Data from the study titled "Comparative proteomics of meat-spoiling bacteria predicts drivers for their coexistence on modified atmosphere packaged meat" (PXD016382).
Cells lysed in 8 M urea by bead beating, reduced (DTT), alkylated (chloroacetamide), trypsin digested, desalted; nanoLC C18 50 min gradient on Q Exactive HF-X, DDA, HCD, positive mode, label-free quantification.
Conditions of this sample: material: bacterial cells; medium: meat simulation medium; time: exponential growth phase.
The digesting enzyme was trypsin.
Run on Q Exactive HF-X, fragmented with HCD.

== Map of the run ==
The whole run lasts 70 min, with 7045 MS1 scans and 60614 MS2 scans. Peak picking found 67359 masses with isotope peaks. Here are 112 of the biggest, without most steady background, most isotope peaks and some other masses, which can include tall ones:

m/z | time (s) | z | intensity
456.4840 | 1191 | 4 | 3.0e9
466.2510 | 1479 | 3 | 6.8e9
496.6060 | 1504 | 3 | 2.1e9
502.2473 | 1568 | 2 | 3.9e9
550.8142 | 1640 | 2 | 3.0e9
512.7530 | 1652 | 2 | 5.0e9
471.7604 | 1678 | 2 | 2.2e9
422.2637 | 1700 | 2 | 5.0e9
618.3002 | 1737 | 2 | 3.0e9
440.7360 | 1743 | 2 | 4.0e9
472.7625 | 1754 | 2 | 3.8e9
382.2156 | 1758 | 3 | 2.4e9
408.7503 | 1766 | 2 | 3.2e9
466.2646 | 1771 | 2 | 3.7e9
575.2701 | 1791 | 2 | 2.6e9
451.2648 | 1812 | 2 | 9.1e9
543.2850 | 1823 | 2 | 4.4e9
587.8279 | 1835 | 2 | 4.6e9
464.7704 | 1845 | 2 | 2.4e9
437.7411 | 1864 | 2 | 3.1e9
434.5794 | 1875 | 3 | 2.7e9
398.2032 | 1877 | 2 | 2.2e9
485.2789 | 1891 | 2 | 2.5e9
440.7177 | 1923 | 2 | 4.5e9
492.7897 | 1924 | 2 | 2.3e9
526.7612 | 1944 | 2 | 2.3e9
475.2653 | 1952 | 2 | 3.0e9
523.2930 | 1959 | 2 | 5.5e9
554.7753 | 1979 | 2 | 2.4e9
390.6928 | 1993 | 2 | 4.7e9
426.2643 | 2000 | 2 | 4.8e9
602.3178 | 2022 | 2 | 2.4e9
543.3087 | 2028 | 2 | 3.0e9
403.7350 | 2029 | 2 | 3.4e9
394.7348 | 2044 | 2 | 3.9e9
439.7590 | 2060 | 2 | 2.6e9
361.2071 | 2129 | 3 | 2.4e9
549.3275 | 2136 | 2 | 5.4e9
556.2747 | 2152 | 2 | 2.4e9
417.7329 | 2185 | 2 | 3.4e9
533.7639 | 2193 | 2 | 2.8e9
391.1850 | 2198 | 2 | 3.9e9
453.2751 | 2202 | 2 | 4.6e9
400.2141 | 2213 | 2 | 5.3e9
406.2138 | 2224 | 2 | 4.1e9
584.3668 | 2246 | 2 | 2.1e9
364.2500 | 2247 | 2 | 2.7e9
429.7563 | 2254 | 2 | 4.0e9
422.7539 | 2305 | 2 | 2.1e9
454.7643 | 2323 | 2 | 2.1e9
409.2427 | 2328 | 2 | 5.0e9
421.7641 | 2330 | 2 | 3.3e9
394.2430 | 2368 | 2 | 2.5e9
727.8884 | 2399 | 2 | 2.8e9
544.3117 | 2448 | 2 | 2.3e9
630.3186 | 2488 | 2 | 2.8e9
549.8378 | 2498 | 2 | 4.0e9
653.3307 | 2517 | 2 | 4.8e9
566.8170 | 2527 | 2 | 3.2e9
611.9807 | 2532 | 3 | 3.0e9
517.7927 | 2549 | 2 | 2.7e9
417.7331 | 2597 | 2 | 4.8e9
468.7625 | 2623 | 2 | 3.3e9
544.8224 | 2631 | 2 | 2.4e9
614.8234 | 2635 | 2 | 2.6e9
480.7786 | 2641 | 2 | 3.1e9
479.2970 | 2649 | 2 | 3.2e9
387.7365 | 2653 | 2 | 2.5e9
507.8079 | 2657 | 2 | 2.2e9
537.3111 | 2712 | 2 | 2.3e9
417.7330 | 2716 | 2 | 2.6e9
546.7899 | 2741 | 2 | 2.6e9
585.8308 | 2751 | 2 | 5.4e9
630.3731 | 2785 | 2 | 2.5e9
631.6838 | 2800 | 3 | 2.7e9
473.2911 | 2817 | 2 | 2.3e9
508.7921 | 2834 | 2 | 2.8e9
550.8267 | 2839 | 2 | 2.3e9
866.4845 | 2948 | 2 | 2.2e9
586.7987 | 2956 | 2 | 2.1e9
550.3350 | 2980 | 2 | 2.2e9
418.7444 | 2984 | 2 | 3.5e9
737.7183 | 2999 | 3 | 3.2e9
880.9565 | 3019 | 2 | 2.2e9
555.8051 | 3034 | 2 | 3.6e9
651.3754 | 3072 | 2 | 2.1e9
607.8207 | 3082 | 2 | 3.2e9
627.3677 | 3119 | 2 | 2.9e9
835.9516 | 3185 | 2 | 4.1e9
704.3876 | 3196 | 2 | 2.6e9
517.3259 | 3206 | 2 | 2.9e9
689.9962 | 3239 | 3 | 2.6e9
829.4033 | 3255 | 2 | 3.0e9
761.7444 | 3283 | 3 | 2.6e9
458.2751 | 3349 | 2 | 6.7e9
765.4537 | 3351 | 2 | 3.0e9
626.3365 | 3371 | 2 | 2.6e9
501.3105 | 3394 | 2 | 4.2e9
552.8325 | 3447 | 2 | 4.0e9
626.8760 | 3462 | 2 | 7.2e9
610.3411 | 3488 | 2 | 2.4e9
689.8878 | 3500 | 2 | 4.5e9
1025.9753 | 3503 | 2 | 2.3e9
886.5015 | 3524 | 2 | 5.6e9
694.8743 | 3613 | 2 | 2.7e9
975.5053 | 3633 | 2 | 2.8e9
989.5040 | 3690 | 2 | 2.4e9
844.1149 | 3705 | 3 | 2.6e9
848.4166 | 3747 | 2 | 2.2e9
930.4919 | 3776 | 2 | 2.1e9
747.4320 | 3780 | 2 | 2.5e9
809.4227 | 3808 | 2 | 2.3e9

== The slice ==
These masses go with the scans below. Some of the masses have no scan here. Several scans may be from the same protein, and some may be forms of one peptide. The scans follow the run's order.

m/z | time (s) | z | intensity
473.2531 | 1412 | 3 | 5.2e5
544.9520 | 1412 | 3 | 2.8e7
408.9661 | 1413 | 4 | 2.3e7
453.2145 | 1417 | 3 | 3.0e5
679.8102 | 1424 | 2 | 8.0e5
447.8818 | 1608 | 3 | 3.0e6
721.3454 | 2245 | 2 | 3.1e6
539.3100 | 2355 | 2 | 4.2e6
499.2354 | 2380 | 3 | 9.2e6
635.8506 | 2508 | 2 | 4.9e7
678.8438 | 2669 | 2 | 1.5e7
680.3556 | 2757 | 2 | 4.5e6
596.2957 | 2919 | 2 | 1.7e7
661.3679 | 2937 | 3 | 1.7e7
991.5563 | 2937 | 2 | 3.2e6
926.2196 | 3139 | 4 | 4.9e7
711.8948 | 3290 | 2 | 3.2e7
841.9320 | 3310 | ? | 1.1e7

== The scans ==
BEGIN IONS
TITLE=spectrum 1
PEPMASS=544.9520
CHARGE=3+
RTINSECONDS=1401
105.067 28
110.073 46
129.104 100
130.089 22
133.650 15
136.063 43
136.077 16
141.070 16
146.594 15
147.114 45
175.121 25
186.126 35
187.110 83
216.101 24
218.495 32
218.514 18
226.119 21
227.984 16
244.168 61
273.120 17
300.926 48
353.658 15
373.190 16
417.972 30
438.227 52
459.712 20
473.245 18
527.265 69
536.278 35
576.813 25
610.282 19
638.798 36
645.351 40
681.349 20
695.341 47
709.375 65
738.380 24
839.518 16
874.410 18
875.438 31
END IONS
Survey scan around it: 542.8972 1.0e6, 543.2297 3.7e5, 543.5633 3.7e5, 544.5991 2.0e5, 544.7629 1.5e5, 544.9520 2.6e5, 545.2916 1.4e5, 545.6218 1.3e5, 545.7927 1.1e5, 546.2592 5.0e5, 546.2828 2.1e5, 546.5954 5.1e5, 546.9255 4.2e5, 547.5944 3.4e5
Sequences that fit:
#1 SQGAHGANRPGENLPK	very likely
Fragment assignments:
147.114,y1
244.168,y2
576.813,y11++
645.351,y12++
709.375,y14++
216.101,b2
273.120,b3
638.798,b13++
695.341,b14++
129.104,y1-H2O
130.089,y1-NH3
110.073,imm H

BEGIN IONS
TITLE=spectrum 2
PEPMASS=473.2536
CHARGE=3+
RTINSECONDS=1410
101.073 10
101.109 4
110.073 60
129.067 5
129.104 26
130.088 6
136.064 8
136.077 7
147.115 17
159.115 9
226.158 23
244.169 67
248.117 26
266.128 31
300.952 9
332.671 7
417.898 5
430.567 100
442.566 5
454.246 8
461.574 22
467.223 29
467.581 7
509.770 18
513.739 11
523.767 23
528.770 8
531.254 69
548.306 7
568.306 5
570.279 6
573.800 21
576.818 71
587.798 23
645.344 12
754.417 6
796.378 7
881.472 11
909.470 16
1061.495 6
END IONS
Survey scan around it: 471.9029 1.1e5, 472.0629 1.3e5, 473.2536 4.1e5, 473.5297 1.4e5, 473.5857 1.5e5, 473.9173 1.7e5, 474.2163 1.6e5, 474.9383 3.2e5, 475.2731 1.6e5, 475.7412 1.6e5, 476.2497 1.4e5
Compared with scan 1, this peptide measures about 215.10 Da lighter. The two peak together, so the shorter may have broken off the longer in the ion source. The peaks in common include that scan's y1, y2, y11++ and y12++. Shifted by that mass, divided by the ion's charge: scan 1's b13++ to 531.254 (b11++ here), b14++ to 587.798 (b12++ here).
Sequences that fit:
#1 GAHGANRPGENLPK	near certain
Fragment assignments:
147.115,y1
244.169,y2
754.417,y7
548.306,y10++
576.818,y11++
645.344,y12++
430.567,y12+++
454.246,y13+++
129.067,b2
266.128,b3
332.671,b7++
1061.495,b11
531.254,b11++
587.798,b12++
129.104,y1-H2O
130.088,y1-NH3
226.158,y2-H2O
568.306,y11-NH3++
248.117,b3-H2O
101.073,a2
467.581,parent-NH3+++
101.109,imm K
110.073,imm H

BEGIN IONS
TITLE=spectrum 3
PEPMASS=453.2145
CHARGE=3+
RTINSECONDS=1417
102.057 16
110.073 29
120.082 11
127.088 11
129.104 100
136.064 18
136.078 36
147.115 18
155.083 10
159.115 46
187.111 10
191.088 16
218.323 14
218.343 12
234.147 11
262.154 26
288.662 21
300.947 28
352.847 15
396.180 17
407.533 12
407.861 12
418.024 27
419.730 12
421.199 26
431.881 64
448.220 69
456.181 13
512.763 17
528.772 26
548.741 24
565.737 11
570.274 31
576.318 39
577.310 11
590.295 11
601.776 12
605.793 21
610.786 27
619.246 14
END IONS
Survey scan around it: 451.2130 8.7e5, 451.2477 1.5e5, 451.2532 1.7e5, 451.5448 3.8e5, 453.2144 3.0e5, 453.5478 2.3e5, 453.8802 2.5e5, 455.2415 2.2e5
Sequences that fit:
#1 M(ox)ADGEYVKGESR	near certain
Fragment assignments:
262.154,y2
448.220,y4
576.318,y5
288.662,y5++
419.730,y7++
512.763,y9++
570.274,y10++
605.793,y11++
548.741,b10++
155.083,b2-CH4SO
456.181,b5-CH4SO
619.246,b6-CH4SO
191.088,a2
431.881,parent-CH4SO+++
102.057,imm E
136.078,imm Y

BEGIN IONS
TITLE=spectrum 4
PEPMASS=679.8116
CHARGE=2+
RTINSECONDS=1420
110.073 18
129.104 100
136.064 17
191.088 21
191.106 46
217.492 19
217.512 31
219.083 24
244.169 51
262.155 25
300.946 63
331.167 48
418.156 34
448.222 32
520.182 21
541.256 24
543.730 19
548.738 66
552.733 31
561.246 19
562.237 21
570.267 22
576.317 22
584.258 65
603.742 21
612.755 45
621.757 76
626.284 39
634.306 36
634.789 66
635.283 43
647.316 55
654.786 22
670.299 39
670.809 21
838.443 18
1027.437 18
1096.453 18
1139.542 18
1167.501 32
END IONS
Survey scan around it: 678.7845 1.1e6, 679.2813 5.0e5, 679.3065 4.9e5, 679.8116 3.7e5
Sequences that fit:
#1 M(ox)ADGEYVKGESR at M+1	long shot
Fragment assignments:
262.155,y2
448.222,y4
576.317,y5
838.443,y7
1139.542,y10
570.267,y10++
219.083,b2
520.182,b5
1096.453,b10
548.738,b10++
191.088,a2
647.316,parent-CH4SO++
670.299,parent-H2O++
670.809,parent-NH3++

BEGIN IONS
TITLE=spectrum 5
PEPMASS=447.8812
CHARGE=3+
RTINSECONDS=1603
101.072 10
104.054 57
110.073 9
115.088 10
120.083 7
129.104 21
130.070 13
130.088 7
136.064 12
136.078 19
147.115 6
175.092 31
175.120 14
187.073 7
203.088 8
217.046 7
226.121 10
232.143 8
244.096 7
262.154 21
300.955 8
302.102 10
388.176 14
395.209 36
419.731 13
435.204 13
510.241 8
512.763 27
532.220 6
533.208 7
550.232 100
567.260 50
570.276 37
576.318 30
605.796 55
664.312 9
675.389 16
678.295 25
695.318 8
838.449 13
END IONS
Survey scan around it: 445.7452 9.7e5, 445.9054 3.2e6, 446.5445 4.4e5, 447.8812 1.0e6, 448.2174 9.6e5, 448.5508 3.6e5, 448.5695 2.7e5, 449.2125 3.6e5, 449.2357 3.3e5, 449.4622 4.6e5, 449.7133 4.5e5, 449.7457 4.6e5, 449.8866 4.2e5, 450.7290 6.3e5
Relative to scan 3, this peptide measures about 16.00 Da lighter. The peaks in common include that scan's y2, y5, y7++, y9++, y10++ and y11++.
Sequences that fit:
#1 MADGEYVKGESR	near certain
Fragment assignments:
175.120,y1
262.154,y2
576.318,y5
675.389,y6
838.449,y7
419.731,y7++
512.763,y9++
570.276,y10++
605.796,y11++
203.088,b2
175.092,a2
187.073,int. AD
244.096,int. ADG
302.102,int. DGE
104.054,imm M
136.078,imm Y

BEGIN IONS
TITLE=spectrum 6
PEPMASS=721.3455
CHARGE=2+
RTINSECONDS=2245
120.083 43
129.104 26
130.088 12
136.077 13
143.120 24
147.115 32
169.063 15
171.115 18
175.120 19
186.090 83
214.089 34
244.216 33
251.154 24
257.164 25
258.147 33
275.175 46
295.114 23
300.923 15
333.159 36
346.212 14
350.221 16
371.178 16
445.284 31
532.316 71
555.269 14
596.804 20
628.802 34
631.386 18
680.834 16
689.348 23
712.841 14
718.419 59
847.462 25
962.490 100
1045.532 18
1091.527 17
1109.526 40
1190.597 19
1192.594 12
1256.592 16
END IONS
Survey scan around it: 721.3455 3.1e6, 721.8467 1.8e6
Sequences that fit:
#1 ANFM(ox)DESVSGIQK	near certain
Fragment assignments:
147.115,y1
275.175,y2
445.284,y4
532.316,y5
631.386,y6
718.419,y7
847.462,y8
962.490,y9
1109.526,y10
555.269,y10++
1256.592,y11
628.802,y11++
186.090,b2
333.159,b3
129.104,y1-H2O
130.088,y1-NH3
257.164,y2-H2O
258.147,y2-NH3
1045.532,y10-CH4SO
1091.527,y10-H2O
1192.594,y11-CH4SO
596.804,y11-CH4SO++
169.063,b2-NH3
689.348,parent-CH4SO++
143.120,int. GI-CO
171.115,int. GI
295.114,int. FM(ox)
120.083,imm F

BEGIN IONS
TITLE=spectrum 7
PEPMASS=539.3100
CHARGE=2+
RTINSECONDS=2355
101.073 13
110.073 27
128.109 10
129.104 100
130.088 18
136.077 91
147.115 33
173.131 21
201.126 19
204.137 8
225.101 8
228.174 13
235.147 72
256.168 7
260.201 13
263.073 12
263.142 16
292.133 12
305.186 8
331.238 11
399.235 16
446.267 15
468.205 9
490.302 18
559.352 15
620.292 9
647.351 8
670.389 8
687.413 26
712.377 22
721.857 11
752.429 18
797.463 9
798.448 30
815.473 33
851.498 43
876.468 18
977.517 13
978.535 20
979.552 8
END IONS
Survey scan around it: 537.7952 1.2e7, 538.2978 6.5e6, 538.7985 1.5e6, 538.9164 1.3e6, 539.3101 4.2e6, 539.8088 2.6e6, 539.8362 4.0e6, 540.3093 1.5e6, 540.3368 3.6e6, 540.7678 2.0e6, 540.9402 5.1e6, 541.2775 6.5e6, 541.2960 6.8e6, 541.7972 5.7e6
Sequences that fit:
#1 VYQQLDAIK	near certain
Fragment assignments:
147.115,y1
260.201,y2
331.238,y3
446.267,y4
559.352,y5
687.413,y6
815.473,y7
978.535,y8
263.142,b2
129.104,y1-H2O
130.088,y1-NH3
670.389,y6-NH3
797.463,y7-H2O
798.448,y7-NH3
399.235,y7-H2O++
235.147,a2
292.133,int. YQ
101.073,imm Q
136.077,imm Y

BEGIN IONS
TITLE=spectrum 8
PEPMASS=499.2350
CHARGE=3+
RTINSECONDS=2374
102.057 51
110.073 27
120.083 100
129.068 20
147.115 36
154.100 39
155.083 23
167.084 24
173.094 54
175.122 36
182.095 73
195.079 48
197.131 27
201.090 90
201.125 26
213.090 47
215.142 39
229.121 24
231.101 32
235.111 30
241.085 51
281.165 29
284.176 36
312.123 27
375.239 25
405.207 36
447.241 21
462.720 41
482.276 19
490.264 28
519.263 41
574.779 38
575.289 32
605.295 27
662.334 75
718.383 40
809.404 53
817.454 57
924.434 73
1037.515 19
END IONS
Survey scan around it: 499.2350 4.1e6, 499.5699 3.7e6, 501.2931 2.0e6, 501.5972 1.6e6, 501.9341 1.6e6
Sequences that fit:
#1 EEAEIDFSQYHK	near certain
Fragment assignments:
147.115,y1
284.176,y2
447.241,y3
662.334,y5
809.404,y6
405.207,y6++
924.434,y7
462.720,y7++
1037.515,y8
519.263,y8++
574.779,y9-H2O++
241.085,b2-H2O
312.123,b3-H2O
102.057,a1
231.101,a2
173.094,int. EA-CO
201.090,int. EA
201.125,int. ID-CO
229.121,int. ID
235.111,int. FS
110.073,imm H
120.083,imm F

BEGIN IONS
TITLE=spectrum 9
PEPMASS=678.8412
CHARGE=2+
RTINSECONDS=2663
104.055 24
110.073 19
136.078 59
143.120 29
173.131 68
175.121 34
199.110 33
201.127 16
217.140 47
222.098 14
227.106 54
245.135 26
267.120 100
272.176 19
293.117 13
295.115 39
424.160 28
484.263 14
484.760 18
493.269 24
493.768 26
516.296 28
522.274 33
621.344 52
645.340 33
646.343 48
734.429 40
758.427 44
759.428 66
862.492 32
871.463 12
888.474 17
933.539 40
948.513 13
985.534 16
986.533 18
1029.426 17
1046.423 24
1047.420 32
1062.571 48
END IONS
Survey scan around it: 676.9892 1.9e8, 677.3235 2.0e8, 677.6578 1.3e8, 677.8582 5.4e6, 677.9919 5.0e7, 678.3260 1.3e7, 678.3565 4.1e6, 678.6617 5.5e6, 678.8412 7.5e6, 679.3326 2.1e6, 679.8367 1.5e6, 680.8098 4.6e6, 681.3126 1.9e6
Sequences that fit:
#1 MYEAQIVSYPR	near certain
Fragment assignments:
175.121,y1
272.176,y2
522.274,y4
621.344,y5
734.429,y6
862.492,y7
1062.571,y9
295.115,b2
424.160,b3
267.120,a2
104.055,imm M
136.078,imm Y

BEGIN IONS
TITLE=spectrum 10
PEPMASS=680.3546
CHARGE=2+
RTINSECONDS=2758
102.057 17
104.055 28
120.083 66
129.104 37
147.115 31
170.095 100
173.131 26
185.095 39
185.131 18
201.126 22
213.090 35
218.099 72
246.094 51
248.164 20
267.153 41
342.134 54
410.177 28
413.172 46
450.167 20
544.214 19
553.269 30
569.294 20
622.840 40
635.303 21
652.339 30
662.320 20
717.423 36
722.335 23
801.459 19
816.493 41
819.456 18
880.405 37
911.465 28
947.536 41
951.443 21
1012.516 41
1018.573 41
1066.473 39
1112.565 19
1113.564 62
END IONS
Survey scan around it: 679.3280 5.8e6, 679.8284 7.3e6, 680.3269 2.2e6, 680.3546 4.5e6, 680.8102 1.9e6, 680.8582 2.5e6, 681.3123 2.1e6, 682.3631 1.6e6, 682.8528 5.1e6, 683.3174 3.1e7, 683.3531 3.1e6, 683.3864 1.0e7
Sequences that fit:
#1 DPEAMVAEELKK	near certain
Fragment assignments:
147.115,y1
717.423,y6
816.493,y7
947.536,y8
1018.573,y9
622.840,y11++
213.090,b2
342.134,b3
413.172,b4
544.214,b5
129.104,y1-H2O
185.095,a2
102.057,imm E
104.055,imm M
Likely co-fragmented peptide: FFDAGTSGGMSGAR/2 at m/z 680.81, with b3 410.177, y7 635.303, y8 722.335, y10 880.405, y11 951.443, y12 1066.473

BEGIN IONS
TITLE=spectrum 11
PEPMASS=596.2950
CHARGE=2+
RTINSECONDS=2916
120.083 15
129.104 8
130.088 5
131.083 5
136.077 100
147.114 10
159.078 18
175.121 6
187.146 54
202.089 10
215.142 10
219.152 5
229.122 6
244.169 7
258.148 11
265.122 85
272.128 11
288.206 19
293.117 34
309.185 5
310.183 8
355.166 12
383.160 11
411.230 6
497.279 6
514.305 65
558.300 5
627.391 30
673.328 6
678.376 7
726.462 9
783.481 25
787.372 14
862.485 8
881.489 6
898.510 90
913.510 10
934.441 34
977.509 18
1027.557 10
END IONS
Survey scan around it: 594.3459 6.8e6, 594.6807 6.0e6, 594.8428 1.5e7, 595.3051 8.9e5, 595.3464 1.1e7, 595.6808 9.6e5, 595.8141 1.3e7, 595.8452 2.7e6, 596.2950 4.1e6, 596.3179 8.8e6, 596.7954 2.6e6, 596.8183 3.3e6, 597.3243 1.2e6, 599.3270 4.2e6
Sequences that fit:
#1 TGVFNDFTYK	near certain
Fragment assignments:
147.114,y1
310.183,y2
411.230,y3
558.300,y4
673.328,y5
787.372,y6
934.441,y7
159.078,b2
258.148,b3
129.104,y1-H2O
130.088,y1-NH3
131.083,a2
120.083,imm F
136.077,imm Y

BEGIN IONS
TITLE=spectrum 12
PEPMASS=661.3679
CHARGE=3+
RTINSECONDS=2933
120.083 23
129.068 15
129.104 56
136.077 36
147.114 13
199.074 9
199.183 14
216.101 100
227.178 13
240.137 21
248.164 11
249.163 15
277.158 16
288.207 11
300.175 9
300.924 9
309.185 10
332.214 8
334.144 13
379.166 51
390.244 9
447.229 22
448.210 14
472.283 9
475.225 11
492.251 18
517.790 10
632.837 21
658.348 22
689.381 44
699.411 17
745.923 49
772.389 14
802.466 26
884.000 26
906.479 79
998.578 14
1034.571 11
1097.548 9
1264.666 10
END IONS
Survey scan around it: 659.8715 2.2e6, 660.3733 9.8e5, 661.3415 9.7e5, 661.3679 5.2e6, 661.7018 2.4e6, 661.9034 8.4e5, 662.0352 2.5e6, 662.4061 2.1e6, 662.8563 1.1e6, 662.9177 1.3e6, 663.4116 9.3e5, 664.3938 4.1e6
Sequences that fit:
#1 TNYLILTEKPSAAANFTK	near certain
Fragment assignments:
147.114,y1
248.164,y2
906.479,y9
1034.571,y10
517.790,y10++
1264.666,y12
632.837,y12++
689.381,y13++
745.923,y14++
802.466,y15++
884.000,y16++
216.101,b2
379.166,b3
492.251,b4
129.104,y1-H2O
199.074,b2-NH3
475.225,b4-NH3
199.183,int. LI-CO
227.178,int. LI
249.163,int. YL-CO
277.158,int. YL
390.244,int. YLI
472.283,int. LTEK
120.083,imm F
136.077,imm Y

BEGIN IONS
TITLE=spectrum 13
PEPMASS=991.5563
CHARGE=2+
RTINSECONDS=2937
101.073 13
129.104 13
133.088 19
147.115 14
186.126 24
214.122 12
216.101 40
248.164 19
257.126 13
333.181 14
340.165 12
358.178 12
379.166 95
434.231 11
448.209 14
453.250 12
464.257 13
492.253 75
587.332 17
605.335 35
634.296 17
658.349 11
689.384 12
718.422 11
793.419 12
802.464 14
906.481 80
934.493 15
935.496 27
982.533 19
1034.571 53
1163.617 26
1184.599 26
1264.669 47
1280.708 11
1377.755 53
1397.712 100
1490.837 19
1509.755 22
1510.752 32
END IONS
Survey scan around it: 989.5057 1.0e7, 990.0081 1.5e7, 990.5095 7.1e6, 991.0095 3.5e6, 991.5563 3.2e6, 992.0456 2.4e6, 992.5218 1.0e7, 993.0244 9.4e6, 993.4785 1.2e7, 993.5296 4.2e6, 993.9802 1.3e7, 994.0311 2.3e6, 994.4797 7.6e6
Same neutral mass as scan 12, at another charge and at about the same time. Recurring here: that scan's b4, y1, y2, y9, y10, y12, y13++ and y15++.
Sequences that fit:
#1 TNYLILTEKPSAAANFTK	very likely
Fragment assignments:
147.115,y1
248.164,y2
906.481,y9
1034.571,y10
1163.617,y11
1264.669,y12
1377.755,y13
689.384,y13++
1490.837,y14
802.464,y15++
216.101,b2
379.166,b3
492.253,b4
605.335,b5
718.422,b6
587.332,b10++
129.104,y1-H2O
464.257,a4
982.533,parent-H2O++
214.122,int. AAA
257.126,int. AAN

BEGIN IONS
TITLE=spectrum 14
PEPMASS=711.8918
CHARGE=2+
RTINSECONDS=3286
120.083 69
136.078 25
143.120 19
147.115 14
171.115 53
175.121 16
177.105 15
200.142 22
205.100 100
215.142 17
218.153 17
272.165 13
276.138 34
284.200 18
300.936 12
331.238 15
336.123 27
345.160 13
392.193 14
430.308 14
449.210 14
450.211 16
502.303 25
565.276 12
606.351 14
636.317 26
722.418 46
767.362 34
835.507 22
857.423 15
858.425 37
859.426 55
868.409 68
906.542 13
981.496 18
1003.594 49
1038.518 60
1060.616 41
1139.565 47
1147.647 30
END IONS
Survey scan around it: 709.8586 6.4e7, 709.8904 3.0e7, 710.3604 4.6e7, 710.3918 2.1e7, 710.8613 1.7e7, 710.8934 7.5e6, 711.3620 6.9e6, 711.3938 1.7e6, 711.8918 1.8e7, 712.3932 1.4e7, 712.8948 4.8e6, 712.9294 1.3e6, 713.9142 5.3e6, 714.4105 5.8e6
Sequences that fit:
#1 FGASGPAIYEVLAK	near certain
Fragment assignments:
147.115,y1
218.153,y2
331.238,y3
430.308,y4
722.418,y6
835.507,y7
906.542,y8
1003.594,y9
502.303,y9++
1060.616,y10
1147.647,y11
205.100,b2
276.138,b3
200.142,y2-H2O
345.160,b4-H2O
177.105,a2
120.083,imm F
136.078,imm Y
Likely co-fragmented peptide: VALTGLTMAENFR/2 at m/z 711.88, with b2 171.115, y1 175.121, b3 284.200, y4 565.276, y5 636.317, y6 767.362, y7 868.409, y8 981.496, y9 1038.518, y10 1139.565

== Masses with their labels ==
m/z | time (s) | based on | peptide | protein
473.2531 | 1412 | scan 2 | GAHGANRPGENLPK | DNA topoisomerase III (A0ABM9V6D6)
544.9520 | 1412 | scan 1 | SQGAHGANRPGENLPK | DNA topoisomerase III (A0ABM9V6D6)
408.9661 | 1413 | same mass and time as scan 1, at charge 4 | SQGAHGANRPGENLPK | DNA topoisomerase III (A0ABM9V6D6)
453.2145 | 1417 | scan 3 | M(ox)ADGEYVKGESR | DNA topoisomerase III (A0ABM9V6D6)
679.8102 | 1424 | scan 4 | M(ox)ADGEYVKGESR at M+1 (only a guess) | DNA topoisomerase III (A0ABM9V6D6), if the peptide is right
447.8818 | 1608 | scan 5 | MADGEYVKGESR | DNA topoisomerase III (A0ABM9V6D6)
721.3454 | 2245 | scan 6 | ANFM(ox)DESVSGIQK | DNA topoisomerase III (A0ABM9V6D6)
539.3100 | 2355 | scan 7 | VYQQLDAIK | DNA topoisomerase III (A0ABM9V6D6)
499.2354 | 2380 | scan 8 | EEAEIDFSQYHK | DNA topoisomerase III (A0ABM9V6D6)
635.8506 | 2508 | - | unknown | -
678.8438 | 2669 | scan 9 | MYEAQIVSYPR | DNA topoisomerase III (A0ABM9V6D6)
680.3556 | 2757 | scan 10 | DPEAMVAEELKK | DNA topoisomerase III (A0ABM9V6D6)
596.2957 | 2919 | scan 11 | TGVFNDFTYK | DNA topoisomerase III (A0ABM9V6D6)
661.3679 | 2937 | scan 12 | TNYLILTEKPSAAANFTK | DNA topoisomerase III (A0ABM9V6D6)
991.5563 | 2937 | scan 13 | TNYLILTEKPSAAANFTK | DNA topoisomerase III (A0ABM9V6D6)
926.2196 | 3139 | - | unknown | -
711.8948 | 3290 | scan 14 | FGASGPAIYEVLAK | DNA topoisomerase III (A0ABM9V6D6)
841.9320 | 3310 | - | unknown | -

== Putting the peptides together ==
- Scans 1, 2, 3, 5, 6, 7, 8, 9, 10, 11, 12, 13 and 14: 11 peptides of DNA topoisomerase III (C122C_1421, A0ABM9V6D6). These scans cover residues 15-32, 38-47, 60-71, 158-170, 182-193, 233-241, 279-290, 335-345, 389-404 and 412-425 of its 706 residues. Scan 4 may belong here too.